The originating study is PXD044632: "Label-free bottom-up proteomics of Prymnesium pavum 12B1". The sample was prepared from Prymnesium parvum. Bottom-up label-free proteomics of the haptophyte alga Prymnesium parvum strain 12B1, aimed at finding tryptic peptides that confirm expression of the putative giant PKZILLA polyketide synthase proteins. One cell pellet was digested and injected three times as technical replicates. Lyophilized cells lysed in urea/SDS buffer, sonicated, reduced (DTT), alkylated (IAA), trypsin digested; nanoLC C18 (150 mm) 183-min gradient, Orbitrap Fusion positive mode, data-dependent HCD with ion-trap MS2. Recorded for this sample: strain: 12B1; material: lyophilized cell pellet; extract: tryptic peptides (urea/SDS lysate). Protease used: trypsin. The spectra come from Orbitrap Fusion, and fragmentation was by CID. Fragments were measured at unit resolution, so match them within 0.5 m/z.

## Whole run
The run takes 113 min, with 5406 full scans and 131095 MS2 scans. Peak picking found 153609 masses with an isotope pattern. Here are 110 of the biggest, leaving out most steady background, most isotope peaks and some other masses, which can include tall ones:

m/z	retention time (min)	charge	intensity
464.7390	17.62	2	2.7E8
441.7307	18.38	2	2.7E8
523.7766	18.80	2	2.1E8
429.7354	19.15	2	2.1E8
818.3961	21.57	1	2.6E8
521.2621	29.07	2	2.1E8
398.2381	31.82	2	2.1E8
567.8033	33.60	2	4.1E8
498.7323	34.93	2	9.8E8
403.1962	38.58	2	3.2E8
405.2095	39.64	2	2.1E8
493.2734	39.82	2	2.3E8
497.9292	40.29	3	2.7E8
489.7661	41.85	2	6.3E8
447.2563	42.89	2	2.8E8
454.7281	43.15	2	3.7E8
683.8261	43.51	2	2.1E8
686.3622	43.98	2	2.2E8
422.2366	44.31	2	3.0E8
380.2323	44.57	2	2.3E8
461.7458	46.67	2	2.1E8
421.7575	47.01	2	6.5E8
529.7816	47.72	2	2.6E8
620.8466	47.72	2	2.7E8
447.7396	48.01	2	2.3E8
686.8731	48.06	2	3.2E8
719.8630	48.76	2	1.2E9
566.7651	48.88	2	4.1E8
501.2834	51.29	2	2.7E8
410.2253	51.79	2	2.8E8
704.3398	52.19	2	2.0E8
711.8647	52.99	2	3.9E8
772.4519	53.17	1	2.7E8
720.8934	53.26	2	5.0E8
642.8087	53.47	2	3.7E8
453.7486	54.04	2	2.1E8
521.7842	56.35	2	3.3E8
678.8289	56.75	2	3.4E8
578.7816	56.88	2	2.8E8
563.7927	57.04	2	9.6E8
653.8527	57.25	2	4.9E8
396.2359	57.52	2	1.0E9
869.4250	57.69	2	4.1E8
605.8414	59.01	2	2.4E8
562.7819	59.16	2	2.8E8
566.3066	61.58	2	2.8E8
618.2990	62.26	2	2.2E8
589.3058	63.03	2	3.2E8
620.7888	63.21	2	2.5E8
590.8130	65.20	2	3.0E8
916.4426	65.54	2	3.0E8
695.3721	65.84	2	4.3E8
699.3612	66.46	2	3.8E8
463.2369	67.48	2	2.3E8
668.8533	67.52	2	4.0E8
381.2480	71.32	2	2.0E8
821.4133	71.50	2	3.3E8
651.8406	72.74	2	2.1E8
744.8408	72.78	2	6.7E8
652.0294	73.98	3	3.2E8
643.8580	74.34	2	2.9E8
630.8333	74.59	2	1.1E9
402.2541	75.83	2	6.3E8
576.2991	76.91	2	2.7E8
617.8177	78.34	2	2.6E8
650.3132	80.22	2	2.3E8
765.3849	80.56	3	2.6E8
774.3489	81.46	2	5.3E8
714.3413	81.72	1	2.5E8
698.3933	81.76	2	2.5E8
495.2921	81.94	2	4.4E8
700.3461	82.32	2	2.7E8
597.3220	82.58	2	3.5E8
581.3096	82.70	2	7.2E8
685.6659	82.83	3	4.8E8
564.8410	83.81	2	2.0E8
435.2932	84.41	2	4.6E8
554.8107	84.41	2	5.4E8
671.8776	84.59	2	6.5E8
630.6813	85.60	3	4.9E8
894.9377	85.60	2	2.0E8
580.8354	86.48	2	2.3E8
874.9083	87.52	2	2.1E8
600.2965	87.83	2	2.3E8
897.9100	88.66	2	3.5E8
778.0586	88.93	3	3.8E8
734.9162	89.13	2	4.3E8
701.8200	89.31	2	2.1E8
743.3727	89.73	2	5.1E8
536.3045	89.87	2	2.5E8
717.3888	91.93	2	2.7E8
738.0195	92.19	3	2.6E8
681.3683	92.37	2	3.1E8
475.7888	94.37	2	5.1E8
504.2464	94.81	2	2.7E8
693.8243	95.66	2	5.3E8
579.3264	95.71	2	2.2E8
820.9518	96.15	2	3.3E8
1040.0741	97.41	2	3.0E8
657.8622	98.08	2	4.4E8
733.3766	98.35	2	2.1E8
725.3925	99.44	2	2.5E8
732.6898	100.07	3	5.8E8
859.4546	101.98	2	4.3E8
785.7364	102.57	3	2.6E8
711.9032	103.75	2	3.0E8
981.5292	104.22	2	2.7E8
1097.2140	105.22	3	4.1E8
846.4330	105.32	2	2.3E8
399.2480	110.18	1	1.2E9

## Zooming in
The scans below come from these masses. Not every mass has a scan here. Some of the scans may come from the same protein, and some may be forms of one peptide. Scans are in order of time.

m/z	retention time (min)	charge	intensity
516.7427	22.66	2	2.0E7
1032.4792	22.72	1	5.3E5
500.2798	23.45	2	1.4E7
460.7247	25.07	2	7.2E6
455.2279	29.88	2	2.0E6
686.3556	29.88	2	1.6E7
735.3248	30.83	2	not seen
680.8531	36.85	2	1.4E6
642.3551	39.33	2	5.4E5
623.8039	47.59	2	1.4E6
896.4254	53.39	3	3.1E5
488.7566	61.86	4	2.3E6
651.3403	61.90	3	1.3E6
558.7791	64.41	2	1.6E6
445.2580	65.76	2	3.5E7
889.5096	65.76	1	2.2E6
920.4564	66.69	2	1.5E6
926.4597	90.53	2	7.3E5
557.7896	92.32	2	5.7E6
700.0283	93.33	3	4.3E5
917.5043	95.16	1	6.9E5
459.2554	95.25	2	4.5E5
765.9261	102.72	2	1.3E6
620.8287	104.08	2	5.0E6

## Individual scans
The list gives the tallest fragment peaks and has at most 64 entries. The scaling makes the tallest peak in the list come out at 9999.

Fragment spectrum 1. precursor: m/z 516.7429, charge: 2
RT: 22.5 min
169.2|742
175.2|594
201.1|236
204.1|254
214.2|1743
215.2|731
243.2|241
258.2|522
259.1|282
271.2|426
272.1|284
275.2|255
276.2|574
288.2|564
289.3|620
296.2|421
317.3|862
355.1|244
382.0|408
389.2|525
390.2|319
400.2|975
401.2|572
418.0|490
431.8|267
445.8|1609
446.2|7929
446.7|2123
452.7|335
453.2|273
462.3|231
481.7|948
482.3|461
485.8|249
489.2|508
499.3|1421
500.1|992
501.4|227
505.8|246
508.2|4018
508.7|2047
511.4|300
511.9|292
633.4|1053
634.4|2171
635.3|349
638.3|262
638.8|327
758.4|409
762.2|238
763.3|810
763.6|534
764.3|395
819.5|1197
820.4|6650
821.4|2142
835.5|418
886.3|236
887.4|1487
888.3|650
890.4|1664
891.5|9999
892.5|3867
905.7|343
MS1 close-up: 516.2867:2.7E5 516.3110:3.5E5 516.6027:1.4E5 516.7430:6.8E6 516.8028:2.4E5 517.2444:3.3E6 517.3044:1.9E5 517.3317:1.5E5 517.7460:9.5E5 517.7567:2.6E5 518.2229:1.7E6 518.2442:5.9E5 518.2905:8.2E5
Proposed peptides: {"AAAGEDELEK": "almost certain, 99%"}
Identified fragments: 214.2 -> b3 | 243.2 -> a4 | 258.2 -> y2-H2O | 271.2 -> b4 | 276.2 -> y2 | 317.3 -> y5^2+ | 389.2 -> y3 | 400.2 -> b5 | 445.8 -> y8^2+ | 481.7 -> y9^2+ | 508.2 -> precursor-H2O^2+ | 633.4 -> y5 | 819.5 -> y7 | 886.3 -> b9 | 890.4 -> y8

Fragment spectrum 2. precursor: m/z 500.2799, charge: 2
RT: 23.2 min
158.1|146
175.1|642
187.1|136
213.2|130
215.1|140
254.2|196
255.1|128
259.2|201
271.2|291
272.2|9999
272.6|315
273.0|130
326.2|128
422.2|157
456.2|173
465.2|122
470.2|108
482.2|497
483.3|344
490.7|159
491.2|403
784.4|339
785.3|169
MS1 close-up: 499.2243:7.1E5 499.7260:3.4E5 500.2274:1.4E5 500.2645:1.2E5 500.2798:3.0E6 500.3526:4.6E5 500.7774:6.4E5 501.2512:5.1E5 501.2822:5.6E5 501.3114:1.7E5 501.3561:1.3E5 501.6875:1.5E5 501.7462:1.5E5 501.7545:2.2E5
Proposed peptides: unknown

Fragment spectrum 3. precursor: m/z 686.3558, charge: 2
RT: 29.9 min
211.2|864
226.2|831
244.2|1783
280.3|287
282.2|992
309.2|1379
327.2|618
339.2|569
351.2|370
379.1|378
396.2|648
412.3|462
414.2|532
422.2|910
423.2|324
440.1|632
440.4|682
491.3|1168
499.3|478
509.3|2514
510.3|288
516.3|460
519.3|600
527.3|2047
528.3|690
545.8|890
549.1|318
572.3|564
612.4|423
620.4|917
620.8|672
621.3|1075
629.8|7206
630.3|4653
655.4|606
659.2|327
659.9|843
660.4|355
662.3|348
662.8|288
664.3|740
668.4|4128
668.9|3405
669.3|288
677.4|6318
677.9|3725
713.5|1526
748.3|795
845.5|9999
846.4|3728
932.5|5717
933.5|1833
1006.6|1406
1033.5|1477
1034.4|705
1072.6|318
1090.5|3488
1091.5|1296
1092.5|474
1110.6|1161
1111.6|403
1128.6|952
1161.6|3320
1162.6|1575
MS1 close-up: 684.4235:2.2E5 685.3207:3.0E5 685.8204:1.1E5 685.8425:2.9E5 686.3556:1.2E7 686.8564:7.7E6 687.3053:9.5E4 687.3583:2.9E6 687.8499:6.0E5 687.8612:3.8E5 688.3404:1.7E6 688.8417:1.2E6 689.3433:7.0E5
Proposed peptides: {"LPAGTSPGATSSTPK": "almost certain, 98%"}
Identified fragments: 211.2 -> b2 | 226.2 -> y2-H2O | 244.2 -> y2 | 282.2 -> b3 | 327.2 -> y3-H2O | 339.2 -> b4 | 412.3 -> a5 | 422.2 -> b5-H2O | 440.4 -> b5 | 499.3 -> a6 | 509.3 -> b6-H2O | 510.3 -> b6-H2O isotope | 519.3 -> y5 | 527.3 -> b6 | 528.3 -> b6 isotope | 545.8 -> y12^2+ | 620.4 -> y6 | 629.8 -> y14^2+ | 664.3 -> b8-NH3 | 677.4 -> precursor-H2O^2+ | 748.3 -> y8 | 845.5 -> y9 | 846.4 -> y9 isotope | 932.5 -> y10 | 933.5 -> y10 isotope | 1033.5 -> y11 | 1034.4 -> y11 isotope | 1072.6 -> y12-H2O | 1090.5 -> y12 | 1091.5 -> y12 isotope | 1110.6 -> b13-H2O | 1111.6 -> b13-H2O isotope | 1128.6 -> b13 | 1161.6 -> y13 | 1162.6 -> y13 isotope

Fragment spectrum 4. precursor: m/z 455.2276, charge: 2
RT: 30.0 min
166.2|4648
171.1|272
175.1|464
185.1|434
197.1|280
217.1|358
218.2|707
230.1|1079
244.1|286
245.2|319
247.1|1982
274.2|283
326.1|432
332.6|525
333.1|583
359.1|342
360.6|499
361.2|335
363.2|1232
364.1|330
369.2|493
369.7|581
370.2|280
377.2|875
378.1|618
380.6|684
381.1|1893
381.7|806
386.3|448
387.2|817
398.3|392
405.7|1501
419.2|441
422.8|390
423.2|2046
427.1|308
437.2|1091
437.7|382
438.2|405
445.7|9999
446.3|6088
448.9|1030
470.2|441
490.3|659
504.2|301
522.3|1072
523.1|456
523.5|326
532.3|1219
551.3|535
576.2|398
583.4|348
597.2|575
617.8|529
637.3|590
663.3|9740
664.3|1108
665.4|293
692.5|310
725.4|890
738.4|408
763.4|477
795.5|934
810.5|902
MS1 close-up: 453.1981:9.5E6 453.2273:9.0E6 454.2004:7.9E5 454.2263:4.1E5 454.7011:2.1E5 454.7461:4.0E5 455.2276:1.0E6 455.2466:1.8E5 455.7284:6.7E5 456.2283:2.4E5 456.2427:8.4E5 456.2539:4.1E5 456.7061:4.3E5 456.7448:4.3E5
Proposed peptides: {"VM(ox)MSNIAK": "almost certain, 99%"}
Identified fragments: 218.2 -> y2 | 230.1 -> b2-NH3 | 247.1 -> b2 | 405.7 -> y7^2+ | 437.2 -> a4 | 446.3 -> precursor-H2O^2+ | 532.3 -> y5 | 551.3 -> a5 | 663.3 -> y6 | 664.3 -> y6 isotope | 763.4 -> b7 | 810.5 -> y7

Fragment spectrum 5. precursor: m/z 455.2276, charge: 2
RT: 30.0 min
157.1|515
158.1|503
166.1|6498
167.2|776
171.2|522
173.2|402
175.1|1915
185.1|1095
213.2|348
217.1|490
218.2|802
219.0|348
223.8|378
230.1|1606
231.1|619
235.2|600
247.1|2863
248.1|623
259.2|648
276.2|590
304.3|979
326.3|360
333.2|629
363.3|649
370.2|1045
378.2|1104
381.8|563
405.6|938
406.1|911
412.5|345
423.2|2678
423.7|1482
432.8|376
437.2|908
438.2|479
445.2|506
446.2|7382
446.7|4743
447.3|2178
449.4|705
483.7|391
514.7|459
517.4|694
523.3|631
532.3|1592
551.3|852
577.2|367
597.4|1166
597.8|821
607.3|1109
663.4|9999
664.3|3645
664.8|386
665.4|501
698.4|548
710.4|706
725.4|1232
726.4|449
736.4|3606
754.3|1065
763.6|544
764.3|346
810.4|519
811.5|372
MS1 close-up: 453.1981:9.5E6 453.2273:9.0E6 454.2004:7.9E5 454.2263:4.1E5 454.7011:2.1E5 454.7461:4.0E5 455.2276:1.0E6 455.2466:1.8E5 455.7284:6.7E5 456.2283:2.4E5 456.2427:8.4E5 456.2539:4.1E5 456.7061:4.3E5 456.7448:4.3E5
Same precursor as scan 4 and at about the same time. Recurring here: scan 4's b2, y2, y5, y6, y7 and y7^2+.
Proposed peptides: {"VM(ox)MSNIAK": "almost certain, 99%"}
Identified fragments: 218.2 -> y2 | 247.1 -> b2 | 378.2 -> b3 | 405.6 -> y7^2+ | 437.2 -> a4 | 445.2 -> y4 | 446.2 -> precursor-H2O^2+ | 532.3 -> y5 | 551.3 -> a5 | 663.4 -> y6 | 664.3 -> y6 isotope | 810.4 -> y7

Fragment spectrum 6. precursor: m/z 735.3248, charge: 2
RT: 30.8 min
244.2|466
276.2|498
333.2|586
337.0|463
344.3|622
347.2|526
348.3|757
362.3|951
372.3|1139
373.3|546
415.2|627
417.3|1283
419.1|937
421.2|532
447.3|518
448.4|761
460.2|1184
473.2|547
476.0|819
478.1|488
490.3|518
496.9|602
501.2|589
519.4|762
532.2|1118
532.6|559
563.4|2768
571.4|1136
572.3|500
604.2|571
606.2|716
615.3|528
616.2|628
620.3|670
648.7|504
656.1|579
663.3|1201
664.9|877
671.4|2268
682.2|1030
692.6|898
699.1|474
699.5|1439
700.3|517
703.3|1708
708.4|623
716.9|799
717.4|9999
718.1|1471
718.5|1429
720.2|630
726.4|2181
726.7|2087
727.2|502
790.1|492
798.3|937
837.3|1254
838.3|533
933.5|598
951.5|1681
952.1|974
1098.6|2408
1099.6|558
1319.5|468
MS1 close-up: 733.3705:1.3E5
Proposed peptides: {"ASNVFNSSGDESQK": "almost certain, 99%"}
Identified fragments: 362.3 -> y3 | 372.3 -> b4 | 419.1 -> y8^2+ | 473.2 -> y4-H2O | 519.4 -> b5 | 606.2 -> y5 | 615.3 -> b6-H2O | 663.3 -> y6 | 703.3 -> b7-NH3 | 726.4 -> precursor-H2O^2+ | 837.3 -> y8 | 838.3 -> y8 isotope | 933.5 -> y9-H2O | 951.5 -> y9 | 1098.6 -> y10 | 1099.6 -> y10 isotope

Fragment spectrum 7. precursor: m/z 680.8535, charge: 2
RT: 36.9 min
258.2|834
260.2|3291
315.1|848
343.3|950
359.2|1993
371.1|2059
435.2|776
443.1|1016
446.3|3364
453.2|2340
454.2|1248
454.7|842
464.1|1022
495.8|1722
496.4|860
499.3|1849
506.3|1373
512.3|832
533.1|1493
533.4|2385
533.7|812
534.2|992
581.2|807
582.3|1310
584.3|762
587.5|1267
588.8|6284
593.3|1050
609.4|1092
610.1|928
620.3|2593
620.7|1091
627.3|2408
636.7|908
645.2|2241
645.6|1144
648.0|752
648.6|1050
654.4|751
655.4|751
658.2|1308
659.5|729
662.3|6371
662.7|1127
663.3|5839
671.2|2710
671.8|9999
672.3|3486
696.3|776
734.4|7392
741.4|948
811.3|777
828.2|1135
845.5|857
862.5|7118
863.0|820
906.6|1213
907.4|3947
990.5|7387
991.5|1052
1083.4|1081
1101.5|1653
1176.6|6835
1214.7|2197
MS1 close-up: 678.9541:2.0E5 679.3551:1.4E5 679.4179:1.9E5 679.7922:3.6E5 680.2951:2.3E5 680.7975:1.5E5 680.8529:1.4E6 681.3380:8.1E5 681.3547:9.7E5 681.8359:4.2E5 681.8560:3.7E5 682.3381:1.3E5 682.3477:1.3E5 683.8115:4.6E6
Proposed peptides: {"ALGEQQNSSSVIK": "almost certain, 99%"}
Identified fragments: 260.2 -> y2 | 343.3 -> a4 | 359.2 -> y3 | 371.1 -> b4 | 446.3 -> y4 | 495.8 -> y9^2+ | 499.3 -> b5 | 533.4 -> y5 | 588.8 -> y11^2+ | 620.3 -> y6 | 627.3 -> b6 | 645.6 -> y12^2+ | 671.8 -> precursor-H2O^2+ | 734.4 -> y7 | 741.4 -> b7 | 811.3 -> b8-NH3 | 862.5 -> y8 | 990.5 -> y9 | 991.5 -> y9 isotope | 1101.5 -> b11 | 1176.6 -> y11 | 1214.7 -> b12

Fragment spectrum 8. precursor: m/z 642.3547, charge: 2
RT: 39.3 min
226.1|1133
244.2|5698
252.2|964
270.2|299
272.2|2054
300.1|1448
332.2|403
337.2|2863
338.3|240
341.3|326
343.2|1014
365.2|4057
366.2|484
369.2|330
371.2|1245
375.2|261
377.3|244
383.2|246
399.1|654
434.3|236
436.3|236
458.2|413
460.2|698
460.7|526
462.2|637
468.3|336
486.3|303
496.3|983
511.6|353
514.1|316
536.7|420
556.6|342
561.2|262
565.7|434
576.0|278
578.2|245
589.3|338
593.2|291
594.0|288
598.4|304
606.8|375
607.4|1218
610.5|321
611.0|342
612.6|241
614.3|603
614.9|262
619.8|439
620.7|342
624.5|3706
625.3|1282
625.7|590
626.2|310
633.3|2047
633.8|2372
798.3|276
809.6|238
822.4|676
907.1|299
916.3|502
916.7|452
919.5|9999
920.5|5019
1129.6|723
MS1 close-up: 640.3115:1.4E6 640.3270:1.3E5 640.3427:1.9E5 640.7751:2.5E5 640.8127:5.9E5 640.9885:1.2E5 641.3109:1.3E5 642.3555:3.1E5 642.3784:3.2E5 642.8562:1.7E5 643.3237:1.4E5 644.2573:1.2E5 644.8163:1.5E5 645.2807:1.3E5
Proposed peptides: {"GPPLPPPPQQQK": "highly likely, 90%"}
Identified fragments: 252.2 -> b3 | 337.2 -> a4 | 365.2 -> b4 | 366.2 -> b4 isotope | 434.3 -> a5 | 462.2 -> b5 | 633.3 -> precursor-H2O^2+ | 822.4 -> y7 | 919.5 -> y8 | 920.5 -> y8 isotope | 1129.6 -> y10

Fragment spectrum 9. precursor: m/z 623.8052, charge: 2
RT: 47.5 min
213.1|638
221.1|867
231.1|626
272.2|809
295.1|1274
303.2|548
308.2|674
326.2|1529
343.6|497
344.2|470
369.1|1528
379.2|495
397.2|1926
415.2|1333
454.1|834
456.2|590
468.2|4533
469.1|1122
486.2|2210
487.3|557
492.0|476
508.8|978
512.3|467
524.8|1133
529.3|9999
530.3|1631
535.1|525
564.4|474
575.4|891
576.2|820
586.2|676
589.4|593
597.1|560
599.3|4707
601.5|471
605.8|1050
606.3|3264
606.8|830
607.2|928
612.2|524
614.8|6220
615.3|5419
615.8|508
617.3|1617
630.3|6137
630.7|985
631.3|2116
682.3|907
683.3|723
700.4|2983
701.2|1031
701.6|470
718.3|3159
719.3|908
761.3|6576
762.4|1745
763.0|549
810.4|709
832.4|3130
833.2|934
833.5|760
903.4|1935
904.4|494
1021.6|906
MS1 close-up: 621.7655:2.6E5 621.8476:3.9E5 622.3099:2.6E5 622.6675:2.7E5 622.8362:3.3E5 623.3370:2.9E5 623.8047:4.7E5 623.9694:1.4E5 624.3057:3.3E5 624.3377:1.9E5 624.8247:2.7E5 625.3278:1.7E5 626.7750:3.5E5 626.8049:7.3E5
Proposed peptides: {"ETIAAMTPEQR": "almost certain, 99%"}
Identified fragments: 213.1 -> b2-H2O | 231.1 -> b2 | 303.2 -> y2 | 326.2 -> b3-H2O | 344.2 -> b3 | 397.2 -> b4-H2O | 415.2 -> b4 | 468.2 -> b5-H2O | 469.1 -> b5-H2O isotope | 486.2 -> b5 | 487.3 -> b5 isotope | 508.8 -> y9^2+ | 512.3 -> y4-NH3 | 529.3 -> y4 | 530.3 -> y4 isotope | 589.4 -> a6 | 599.3 -> b6-H2O | 614.8 -> precursor-H2O^2+ | 617.3 -> b6 | 630.3 -> y5 | 700.4 -> b7-H2O | 701.2 -> b7-H2O isotope | 718.3 -> b7 | 719.3 -> b7 isotope | 761.3 -> y6 | 762.4 -> y6 isotope | 832.4 -> y7 | 903.4 -> y8 | 904.4 -> y8 isotope

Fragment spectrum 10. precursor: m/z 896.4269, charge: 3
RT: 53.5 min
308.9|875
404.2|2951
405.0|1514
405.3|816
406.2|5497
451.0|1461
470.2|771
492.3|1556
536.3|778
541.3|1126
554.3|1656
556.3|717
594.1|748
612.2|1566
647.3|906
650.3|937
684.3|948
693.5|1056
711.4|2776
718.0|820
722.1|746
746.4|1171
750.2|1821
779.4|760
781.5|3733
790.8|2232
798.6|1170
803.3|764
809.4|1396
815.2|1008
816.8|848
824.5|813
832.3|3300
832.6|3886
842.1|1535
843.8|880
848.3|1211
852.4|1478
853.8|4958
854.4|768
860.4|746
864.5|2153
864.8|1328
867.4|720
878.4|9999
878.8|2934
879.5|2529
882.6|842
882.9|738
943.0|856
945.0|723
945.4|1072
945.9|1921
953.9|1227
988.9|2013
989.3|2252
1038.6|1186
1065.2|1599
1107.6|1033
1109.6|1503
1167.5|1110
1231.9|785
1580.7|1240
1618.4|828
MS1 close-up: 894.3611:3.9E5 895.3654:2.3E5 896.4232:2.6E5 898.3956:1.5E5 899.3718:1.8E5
Proposed peptides: {"GAPEDAAVSSANTGHGSAPQTPLGNQPR": "highly likely, 90%"}
Identified fragments: 470.2 -> b5 | 541.3 -> b6 | 554.3 -> y5-NH3 or y10^2+ | 594.1 -> b7-H2O | 612.2 -> b7 | 684.3 -> y6 | 711.4 -> b8 | 746.4 -> b17-H2O^2+ | 781.5 -> y7 | 790.8 -> b18^2+ | 798.6 -> b9 | 809.4 -> y16^2+ | 853.8 -> y26^3+ | 864.5 -> y8-H2O | 867.4 -> b10-H2O | 882.6 -> y8 | 945.0 -> b21-H2O^2+ | 953.9 -> b21^2+ | 989.3 -> y20^2+ | 1038.6 -> y21^2+ | 1065.2 -> y22-H2O^2+ | 1107.6 -> y10 | 1109.6 -> y23^2+ | 1167.5 -> y24^2+ | 1231.9 -> y25^2+ | 1580.7 -> b18

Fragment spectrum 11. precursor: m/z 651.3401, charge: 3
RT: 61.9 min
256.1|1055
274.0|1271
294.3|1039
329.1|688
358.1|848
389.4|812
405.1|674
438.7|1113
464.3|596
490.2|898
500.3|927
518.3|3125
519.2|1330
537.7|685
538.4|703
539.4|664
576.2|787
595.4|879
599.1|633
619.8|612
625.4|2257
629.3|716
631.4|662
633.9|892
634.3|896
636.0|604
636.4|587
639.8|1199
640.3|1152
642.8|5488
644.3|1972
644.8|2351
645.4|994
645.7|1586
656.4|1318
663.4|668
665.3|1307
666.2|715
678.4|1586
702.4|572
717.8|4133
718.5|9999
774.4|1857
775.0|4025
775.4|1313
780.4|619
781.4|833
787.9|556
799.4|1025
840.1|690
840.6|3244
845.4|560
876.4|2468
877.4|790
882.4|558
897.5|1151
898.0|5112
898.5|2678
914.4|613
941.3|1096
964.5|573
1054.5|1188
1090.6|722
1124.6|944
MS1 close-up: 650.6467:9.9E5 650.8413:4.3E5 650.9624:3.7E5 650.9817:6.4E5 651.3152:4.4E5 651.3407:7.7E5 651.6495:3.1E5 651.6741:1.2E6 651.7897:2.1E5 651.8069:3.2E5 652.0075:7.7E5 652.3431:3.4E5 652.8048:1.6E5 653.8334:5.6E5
Proposed peptides: {"ASDMLFGSSEKPSVQLKK": "almost certain, 99%"}
Identified fragments: 256.1 -> b3-H2O | 274.0 -> b3 | 405.1 -> b4 | 464.3 -> y8^2+ | 490.2 -> a5 | 500.3 -> b5-H2O | 518.3 -> b5 | 519.2 -> b5 isotope | 644.8 -> y12^2+ | 665.3 -> b6 | 666.2 -> b6 isotope | 702.4 -> y6 | 717.8 -> y13^2+ | 781.4 -> y7-H2O or a8 | 799.4 -> y7 | 897.5 -> y16^2+ | 941.3 -> y17^2+

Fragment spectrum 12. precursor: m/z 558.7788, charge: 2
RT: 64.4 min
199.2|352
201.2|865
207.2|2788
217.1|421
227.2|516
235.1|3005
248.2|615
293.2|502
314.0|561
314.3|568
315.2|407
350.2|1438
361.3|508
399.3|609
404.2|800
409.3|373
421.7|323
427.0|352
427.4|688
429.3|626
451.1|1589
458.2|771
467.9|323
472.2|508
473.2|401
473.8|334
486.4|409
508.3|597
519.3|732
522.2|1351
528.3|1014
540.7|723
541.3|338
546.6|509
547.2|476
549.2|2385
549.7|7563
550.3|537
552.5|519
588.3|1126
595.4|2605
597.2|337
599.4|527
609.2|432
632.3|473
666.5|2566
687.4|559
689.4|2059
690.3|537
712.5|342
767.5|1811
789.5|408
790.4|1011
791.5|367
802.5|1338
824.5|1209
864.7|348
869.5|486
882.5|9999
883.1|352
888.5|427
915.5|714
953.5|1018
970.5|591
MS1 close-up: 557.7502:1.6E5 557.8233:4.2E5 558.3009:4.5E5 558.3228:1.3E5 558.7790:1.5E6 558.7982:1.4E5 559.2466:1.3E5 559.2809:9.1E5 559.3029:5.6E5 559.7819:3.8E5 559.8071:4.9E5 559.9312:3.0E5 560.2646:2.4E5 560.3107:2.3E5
Proposed peptides: {"YADTASFLTK": "almost certain, 99%"}
Identified fragments: 207.2 -> a2 | 217.1 -> b2-H2O | 235.1 -> b2 | 248.2 -> y2 | 350.2 -> b3 | 361.3 -> y3 | 451.1 -> b4 | 508.3 -> y4 | 522.2 -> b5 | 549.7 -> precursor-H2O^2+ | 595.4 -> y5 | 609.2 -> b6 | 666.5 -> y6 | 767.5 -> y7 | 869.5 -> b8 | 882.5 -> y8 | 953.5 -> y9 | 970.5 -> b9

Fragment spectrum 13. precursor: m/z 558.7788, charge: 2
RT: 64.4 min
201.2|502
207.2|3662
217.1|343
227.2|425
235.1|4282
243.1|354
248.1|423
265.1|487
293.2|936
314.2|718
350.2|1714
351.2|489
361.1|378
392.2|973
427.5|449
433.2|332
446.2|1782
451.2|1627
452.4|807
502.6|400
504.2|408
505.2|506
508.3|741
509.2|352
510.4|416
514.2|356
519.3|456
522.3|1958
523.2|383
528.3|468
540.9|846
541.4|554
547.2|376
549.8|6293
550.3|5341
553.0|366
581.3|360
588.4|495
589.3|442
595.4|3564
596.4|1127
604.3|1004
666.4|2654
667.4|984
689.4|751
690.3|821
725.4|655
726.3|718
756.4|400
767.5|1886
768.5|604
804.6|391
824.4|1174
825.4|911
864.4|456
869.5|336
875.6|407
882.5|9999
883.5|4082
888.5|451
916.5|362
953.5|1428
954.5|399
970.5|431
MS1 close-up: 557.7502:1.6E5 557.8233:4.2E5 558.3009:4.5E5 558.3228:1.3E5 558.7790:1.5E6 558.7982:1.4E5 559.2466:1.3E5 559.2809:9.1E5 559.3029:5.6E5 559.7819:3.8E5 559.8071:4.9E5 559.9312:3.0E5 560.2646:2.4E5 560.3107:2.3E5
The same precursor as scan 12 and at about the same time. Recurring here: that scan's y2, y3, y4, y5, y6, y7, y8 and y9.
Proposed peptides: {"YADTASFLTK": "almost certain, 99%"}
Identified fragments: 207.2 -> a2 | 217.1 -> b2-H2O | 235.1 -> b2 | 248.1 -> y2 | 350.2 -> b3 | 351.2 -> b3 isotope | 361.1 -> y3 | 433.2 -> b4-H2O | 451.2 -> b4 | 504.2 -> b5-H2O | 508.3 -> y4 | 522.3 -> b5 | 523.2 -> b5 isotope | 549.8 -> precursor-H2O^2+ | 581.3 -> a6 | 595.4 -> y5 | 596.4 -> y5 isotope | 666.4 -> y6 | 667.4 -> y6 isotope | 756.4 -> b7 | 767.5 -> y7 | 768.5 -> y7 isotope | 864.4 -> y8-H2O | 869.5 -> b8 | 882.5 -> y8 | 883.5 -> y8 isotope | 953.5 -> y9 | 954.5 -> y9 isotope | 970.5 -> b9

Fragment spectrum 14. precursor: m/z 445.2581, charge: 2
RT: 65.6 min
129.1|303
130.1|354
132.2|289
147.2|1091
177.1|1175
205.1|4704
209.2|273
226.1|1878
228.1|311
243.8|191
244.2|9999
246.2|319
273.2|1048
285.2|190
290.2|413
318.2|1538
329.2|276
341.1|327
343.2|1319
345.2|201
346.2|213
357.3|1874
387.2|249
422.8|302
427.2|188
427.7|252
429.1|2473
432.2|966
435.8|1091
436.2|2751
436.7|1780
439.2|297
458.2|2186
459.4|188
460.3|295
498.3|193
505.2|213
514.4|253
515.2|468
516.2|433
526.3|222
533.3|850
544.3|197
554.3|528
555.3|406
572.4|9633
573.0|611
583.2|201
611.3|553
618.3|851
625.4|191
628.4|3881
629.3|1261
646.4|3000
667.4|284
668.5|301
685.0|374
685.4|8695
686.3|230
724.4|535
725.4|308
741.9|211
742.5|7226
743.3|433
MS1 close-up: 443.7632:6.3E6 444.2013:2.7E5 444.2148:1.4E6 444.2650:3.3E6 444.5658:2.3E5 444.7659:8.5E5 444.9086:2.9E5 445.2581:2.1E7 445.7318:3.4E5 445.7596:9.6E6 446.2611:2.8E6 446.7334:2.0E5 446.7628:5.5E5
Proposed peptides: {"FGINTLPK": "almost certain, 99%"}
Identified fragments: 129.1 -> y1-H2O | 130.1 -> y1-NH3 | 147.2 -> y1 | 177.1 -> a2 | 205.1 -> b2 | 226.1 -> y2-H2O | 244.2 -> y2 | 290.2 -> a3 | 318.2 -> b3 | 343.2 -> y6^2+ | 357.3 -> y3 | 432.2 -> b4 | 436.2 -> precursor-H2O^2+ | 458.2 -> y4 | 459.4 -> y4 isotope | 515.2 -> b5-H2O | 533.3 -> b5 | 554.3 -> y5-H2O | 572.4 -> y5 | 628.4 -> b6-H2O | 646.4 -> b6 | 667.4 -> y6-H2O | 668.5 -> y6-NH3 | 685.4 -> y6 | 686.3 -> y6 isotope | 724.4 -> y7-H2O | 742.5 -> y7 | 743.3 -> y7 isotope

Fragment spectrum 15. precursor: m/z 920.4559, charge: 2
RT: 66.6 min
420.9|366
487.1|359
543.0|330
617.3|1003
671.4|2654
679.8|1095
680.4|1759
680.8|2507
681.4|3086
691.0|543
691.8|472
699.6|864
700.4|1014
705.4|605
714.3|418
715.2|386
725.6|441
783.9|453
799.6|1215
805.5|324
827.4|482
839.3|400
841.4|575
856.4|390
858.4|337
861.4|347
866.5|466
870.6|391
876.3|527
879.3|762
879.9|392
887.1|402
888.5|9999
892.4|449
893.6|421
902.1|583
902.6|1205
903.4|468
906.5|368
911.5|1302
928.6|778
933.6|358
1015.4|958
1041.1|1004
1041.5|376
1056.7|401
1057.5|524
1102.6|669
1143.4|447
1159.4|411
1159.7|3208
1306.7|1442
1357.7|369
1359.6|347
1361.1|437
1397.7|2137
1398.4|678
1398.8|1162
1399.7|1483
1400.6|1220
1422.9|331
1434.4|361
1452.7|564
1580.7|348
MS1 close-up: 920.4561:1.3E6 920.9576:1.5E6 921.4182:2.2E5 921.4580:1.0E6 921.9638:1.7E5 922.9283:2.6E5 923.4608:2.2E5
Proposed peptides: {"ASDM(ox)LFGSSEKPSVQLK": "almost certain, 99%"}
Identified fragments: 671.4 -> y6 | 681.4 -> b6 | 783.9 -> y14^2+ | 799.6 -> y7 | 841.4 -> y15^2+ | 911.5 -> precursor-H2O^2+ | 928.6 -> y8 | 1015.4 -> y9 | 1041.5 -> b10 | 1102.6 -> y10 | 1159.7 -> y11 | 1306.7 -> y12 | 1452.7 -> b14 | 1580.7 -> b15

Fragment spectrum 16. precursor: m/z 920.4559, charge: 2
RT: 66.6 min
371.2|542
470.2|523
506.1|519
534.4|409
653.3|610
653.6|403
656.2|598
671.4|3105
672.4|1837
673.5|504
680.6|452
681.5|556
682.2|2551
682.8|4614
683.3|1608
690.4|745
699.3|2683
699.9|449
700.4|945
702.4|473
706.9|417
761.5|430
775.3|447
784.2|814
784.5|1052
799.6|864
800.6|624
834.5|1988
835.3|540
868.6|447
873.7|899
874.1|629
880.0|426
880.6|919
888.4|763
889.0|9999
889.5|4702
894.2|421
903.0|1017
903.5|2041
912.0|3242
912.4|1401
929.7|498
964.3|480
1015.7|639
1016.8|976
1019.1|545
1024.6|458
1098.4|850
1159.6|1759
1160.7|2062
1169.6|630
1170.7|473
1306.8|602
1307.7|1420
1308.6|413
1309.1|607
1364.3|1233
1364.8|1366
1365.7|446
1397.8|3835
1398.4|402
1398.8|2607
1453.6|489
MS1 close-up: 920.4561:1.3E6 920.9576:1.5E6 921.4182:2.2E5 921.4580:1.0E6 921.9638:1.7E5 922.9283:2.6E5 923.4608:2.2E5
The same precursor as scan 15 and at about the same time. The peaks in common include scan 15's b6, y6, y7, y9, y11, y12 and y14^2+.
Proposed peptides: {"ASDM(ox)LFGSSEKPSVQLK": "highly likely, 90%"}
Identified fragments: 371.2 -> y3-NH3 | 534.4 -> b5 | 671.4 -> y6 | 681.5 -> b6 | 784.2 -> y14^2+ | 799.6 -> y7 | 912.4 -> b9 | 1015.7 -> y9 | 1159.6 -> y11 | 1169.6 -> b11 | 1170.7 -> b11 isotope | 1306.8 -> y12

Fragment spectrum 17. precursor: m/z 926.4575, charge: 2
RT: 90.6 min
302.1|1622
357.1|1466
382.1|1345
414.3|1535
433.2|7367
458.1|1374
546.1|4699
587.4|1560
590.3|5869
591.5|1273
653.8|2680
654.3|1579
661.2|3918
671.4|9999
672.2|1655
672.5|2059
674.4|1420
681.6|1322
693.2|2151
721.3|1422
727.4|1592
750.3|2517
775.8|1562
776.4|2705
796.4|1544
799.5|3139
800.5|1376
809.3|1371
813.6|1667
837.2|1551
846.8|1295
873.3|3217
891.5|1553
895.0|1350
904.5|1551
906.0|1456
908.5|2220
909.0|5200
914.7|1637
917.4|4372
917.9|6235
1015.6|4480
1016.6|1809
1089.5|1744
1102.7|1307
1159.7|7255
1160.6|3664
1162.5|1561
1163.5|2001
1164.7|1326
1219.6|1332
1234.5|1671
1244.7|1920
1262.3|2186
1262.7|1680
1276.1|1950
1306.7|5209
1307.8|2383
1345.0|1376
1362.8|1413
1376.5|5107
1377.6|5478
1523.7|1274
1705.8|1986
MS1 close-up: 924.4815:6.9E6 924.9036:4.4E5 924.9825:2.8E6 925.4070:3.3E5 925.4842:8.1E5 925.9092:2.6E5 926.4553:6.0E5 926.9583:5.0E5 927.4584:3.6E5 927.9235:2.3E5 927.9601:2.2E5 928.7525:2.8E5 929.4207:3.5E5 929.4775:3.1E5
Relative to scan 15, the neutral mass is about 12.00 Da heavier. The peaks in common include that scan's y6, y7, y9, y10, y11 and y12. Moved by the same mass: scan 15's b6 to 693.2.
Proposed peptides: {"(fo)-ASDMLFGSSEKPSVQLK": "highly likely, 90%"}
Identified fragments: 302.1 -> b3 | 433.2 -> b4 | 546.1 -> b5 | 653.8 -> y12^2+ | 671.4 -> y6 | 693.2 -> b6 | 750.3 -> b7 | 799.5 -> y7 | 800.5 -> y7 isotope | 837.2 -> b8 | 917.9 -> precursor-H2O^2+ | 1015.6 -> y9 | 1016.6 -> y9 isotope | 1102.7 -> y10 | 1159.7 -> y11 | 1160.6 -> y11 isotope | 1163.5 -> b11-H2O | 1164.7 -> b11-H2O isotope | 1306.7 -> y12 | 1307.8 -> y12 isotope | 1705.8 -> b16

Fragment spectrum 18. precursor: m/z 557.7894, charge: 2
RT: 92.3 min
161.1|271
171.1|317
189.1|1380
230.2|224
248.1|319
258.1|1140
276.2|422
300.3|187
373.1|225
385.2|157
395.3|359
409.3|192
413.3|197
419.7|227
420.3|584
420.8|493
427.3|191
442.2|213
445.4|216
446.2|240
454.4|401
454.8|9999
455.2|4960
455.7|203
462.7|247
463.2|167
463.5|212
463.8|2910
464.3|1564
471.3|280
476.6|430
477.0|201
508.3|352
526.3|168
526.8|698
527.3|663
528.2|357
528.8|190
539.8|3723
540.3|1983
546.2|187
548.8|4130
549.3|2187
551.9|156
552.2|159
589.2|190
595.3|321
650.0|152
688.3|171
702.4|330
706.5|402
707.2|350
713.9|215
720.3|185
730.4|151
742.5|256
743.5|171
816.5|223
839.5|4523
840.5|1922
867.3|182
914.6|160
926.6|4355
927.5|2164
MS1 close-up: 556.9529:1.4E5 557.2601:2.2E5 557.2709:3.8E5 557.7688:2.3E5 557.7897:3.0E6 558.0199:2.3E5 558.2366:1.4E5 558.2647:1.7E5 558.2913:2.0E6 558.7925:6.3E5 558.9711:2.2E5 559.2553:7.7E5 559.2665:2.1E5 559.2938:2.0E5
Proposed peptides: {"TSSPFSLFTK": "almost certain, 99%"}
Identified fragments: 161.1 -> a2 | 171.1 -> b2-H2O | 189.1 -> b2 | 230.2 -> y2-H2O | 258.1 -> b3-H2O | 276.2 -> b3 | 373.1 -> b4 | 395.3 -> y3 | 420.3 -> y7^2+ | 454.8 -> y8-H2O^2+ | 463.8 -> y8^2+ | 508.3 -> y4 | 548.8 -> precursor-H2O^2+ | 702.4 -> b7-H2O | 742.5 -> y6 | 839.5 -> y7 | 840.5 -> y7 isotope | 926.6 -> y8 | 927.5 -> y8 isotope

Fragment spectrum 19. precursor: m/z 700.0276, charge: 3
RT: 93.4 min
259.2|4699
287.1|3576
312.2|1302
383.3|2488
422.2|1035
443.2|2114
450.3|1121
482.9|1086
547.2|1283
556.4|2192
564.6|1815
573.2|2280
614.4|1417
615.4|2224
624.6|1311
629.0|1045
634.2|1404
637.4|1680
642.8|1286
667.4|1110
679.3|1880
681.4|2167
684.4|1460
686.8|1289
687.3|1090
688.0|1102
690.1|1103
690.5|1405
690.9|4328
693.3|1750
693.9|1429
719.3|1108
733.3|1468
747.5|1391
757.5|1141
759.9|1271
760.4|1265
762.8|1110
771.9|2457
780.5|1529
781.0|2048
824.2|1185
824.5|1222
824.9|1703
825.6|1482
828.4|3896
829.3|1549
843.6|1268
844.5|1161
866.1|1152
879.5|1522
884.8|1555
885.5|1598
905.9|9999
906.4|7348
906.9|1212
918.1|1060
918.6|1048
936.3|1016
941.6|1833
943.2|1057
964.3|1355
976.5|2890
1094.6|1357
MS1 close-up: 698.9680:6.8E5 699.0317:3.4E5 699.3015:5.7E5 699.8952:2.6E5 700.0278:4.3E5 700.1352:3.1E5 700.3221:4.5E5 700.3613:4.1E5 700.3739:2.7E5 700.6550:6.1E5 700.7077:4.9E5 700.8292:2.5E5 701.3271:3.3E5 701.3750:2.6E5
Proposed peptides: {"SELLLPEHSPTNLSEYIR": "almost certain, 99%"}
Identified fragments: 312.2 -> b3-H2O | 443.2 -> b4 | 556.4 -> b5 | 667.4 -> y5 | 759.9 -> b14^2+ | 771.9 -> y13^2+ | 780.5 -> y6 | 824.5 -> b15^2+ | 828.4 -> y14^2+ | 905.9 -> b16^2+ | 941.6 -> y16^2+

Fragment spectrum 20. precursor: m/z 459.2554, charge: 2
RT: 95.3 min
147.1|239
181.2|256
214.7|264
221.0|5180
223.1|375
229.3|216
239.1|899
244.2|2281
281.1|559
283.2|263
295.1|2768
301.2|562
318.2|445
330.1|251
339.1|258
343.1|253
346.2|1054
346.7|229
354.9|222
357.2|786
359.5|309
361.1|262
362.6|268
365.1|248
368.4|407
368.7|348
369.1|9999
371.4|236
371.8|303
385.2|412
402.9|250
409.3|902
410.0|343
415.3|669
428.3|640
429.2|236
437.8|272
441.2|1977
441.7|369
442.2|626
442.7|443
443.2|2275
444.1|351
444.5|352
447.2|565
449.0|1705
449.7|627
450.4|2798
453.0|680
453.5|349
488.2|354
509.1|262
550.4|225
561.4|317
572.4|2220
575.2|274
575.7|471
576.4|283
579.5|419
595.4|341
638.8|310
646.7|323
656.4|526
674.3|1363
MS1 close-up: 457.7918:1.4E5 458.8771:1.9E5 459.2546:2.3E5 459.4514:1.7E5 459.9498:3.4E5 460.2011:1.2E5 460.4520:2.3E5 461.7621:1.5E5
Compared with scan 14, this peptide measures about 27.99 Da heavier. Recurring here: scan 14's y1, y2, y3 and y5. Shifted by that mass: that scan's b3 to 346.2, b6 to 674.3.
Proposed peptides: {"(fo)-FGINTLPK": "highly likely, 85%"}
Identified fragments: 147.1 -> y1 | 244.2 -> y2 | 318.2 -> a3 | 346.2 -> b3 | 357.2 -> y3 | 441.2 -> y4-NH3 | 443.2 -> b4-NH3 | 444.1 -> b4-NH3 isotope | 450.4 -> precursor-H2O^2+ | 572.4 -> y5 | 656.4 -> b6-H2O | 674.3 -> b6

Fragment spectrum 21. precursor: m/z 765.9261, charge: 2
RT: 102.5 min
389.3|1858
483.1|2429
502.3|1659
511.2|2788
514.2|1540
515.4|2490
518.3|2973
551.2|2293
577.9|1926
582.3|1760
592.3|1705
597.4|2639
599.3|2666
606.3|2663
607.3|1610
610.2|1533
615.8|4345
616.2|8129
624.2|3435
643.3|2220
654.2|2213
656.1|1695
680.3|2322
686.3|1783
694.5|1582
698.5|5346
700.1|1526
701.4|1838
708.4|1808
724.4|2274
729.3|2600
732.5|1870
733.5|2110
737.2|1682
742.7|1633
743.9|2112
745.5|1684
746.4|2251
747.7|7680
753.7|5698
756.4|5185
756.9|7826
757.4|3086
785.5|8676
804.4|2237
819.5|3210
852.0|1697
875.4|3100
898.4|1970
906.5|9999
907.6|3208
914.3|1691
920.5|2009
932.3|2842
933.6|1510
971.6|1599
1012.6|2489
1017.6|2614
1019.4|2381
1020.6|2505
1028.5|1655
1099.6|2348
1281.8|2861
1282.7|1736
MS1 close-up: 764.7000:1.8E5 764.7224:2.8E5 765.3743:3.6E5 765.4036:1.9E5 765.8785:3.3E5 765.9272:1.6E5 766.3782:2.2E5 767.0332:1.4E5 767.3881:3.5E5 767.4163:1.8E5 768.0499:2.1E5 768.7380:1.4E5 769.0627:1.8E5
Proposed peptides: {"VGQFSNLSPVELLK": "almost certain, 98%"}
Identified fragments: 502.3 -> y4 or b5-NH3 | 616.2 -> b6-NH3 | 624.2 -> y11^2+ | 698.5 -> y6 | 729.3 -> b7-NH3 | 746.4 -> b7 | 756.9 -> precursor-H2O^2+ | 785.5 -> y7 | 1012.6 -> y9 | 1099.6 -> y10

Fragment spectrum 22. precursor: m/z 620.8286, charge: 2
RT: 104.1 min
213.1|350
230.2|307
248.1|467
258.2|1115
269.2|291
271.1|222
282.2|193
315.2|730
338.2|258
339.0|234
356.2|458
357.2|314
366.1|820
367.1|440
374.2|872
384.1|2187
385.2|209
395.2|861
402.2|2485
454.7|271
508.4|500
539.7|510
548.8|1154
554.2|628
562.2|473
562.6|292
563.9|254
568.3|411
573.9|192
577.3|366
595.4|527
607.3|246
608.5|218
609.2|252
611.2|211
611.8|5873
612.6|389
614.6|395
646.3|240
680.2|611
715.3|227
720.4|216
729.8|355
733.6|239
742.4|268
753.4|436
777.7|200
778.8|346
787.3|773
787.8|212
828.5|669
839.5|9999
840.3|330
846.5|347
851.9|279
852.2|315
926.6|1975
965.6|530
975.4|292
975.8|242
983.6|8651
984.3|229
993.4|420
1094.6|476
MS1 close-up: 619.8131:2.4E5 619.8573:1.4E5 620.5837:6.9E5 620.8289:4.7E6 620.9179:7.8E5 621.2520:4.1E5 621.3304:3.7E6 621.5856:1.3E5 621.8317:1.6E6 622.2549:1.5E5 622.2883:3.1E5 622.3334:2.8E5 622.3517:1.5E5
Proposed peptides: {"SGIGSPFSLFTK": "almost certain, 99%"}
Identified fragments: 248.1 -> y2 | 258.2 -> b3 | 315.2 -> b4 | 374.2 -> a5 | 384.1 -> b5-H2O | 395.2 -> y3 | 402.2 -> b5 | 508.4 -> y4 | 548.8 -> y10^2+ | 595.4 -> y5 | 611.8 -> precursor-H2O^2+ | 646.3 -> b7 | 715.3 -> b8-H2O | 742.4 -> y6 | 828.5 -> b9-H2O | 839.5 -> y7 | 846.5 -> b9 | 926.6 -> y8 | 983.6 -> y9 | 1094.6 -> b11

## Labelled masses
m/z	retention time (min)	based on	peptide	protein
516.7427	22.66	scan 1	AAAGEDELEK	Uncharacterized protein (A0AB34JQK4)
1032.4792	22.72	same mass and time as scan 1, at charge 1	AAAGEDELEK	Uncharacterized protein (A0AB34JQK4)
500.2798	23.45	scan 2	unassigned	-
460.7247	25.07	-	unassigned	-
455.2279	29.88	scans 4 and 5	VM(ox)MSNIAK	Uncharacterized protein (A0AB34JQK4)
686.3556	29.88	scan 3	LPAGTSPGATSSTPK	Uncharacterized protein (A0AB34JSF3)
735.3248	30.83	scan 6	ASNVFNSSGDESQK	Structural maintenance of chromosomes protein 5 (A0AB34IH05)
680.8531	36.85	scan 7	ALGEQQNSSSVIK	RNA polymerase II-associated factor 1 homolog (A0AB34K1H9)
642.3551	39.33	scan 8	GPPLPPPPQQQK	RNA polymerase II-associated factor 1 homolog (A0AB34K1H9)
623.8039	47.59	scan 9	ETIAAMTPEQR	SEC63 domain-containing protein (A0AB34JPU0)
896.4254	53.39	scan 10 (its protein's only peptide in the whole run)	GAPEDAAVSSANTGHGSAPQTPLGNQPR	Protein transport protein sec16 (A0AB34IQL9) (rests on one peptide)
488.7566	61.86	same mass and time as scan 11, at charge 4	ASDMLFGSSEKPSVQLKK	Uncharacterized protein (A0AB34JQK4)
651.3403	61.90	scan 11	ASDMLFGSSEKPSVQLKK	Uncharacterized protein (A0AB34JQK4)
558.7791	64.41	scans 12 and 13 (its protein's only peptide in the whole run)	YADTASFLTK	BRO1 domain-containing protein (A0AB34IT43) (rests on one peptide)
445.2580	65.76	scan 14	FGINTLPK	Uncharacterized protein (A0AB34JQK4)
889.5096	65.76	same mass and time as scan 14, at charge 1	FGINTLPK	Uncharacterized protein (A0AB34JQK4)
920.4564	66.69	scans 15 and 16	ASDM(ox)LFGSSEKPSVQLK	Uncharacterized protein (A0AB34JQK4)
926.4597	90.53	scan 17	(fo)-ASDMLFGSSEKPSVQLK	Uncharacterized protein (A0AB34JQK4)
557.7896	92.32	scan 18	TSSPFSLFTK	a variant or close relative of Uncharacterized protein (A0AB34JSF3)
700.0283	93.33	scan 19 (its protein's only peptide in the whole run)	SELLLPEHSPTNLSEYIR	PPM-type phosphatase domain-containing protein (A0AB34II37) (rests on one peptide)
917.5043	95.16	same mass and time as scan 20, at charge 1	(fo)-FGINTLPK	Uncharacterized protein (A0AB34JQK4)
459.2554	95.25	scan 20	(fo)-FGINTLPK	Uncharacterized protein (A0AB34JQK4)
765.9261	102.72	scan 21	VGQFSNLSPVELLK	Structural maintenance of chromosomes protein 5 (A0AB34IH05)
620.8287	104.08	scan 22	SGIGSPFSLFTK	Uncharacterized protein (A0AB34JSF3)

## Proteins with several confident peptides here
- Scans 1, 4, 5, 11, 14, 15, 16, 17 and 20: 5 peptides of Uncharacterized protein (AB1Y20_018840, A0AB34JQK4). These scans cover residues 16-25, 30-37, 103-120 and 123-130 of its 150 residues.
- Scans 3, 18 and 22: 3 peptides of Uncharacterized protein (AB1Y20_020005, A0AB34JSF3) or of its close relatives.
- Scans 6 and 21: 2 peptides of Structural maintenance of chromosomes protein 5 (AB1Y20_013974, A0AB34IH05). These scans cover residues 169-182 and 639-652 of its 1085 residues.
- Scans 7 and 8: 2 peptides of RNA polymerase II-associated factor 1 homolog (AB1Y20_015437, A0AB34K1H9). These scans cover residues 55-66 and 251-263 of its 527 residues.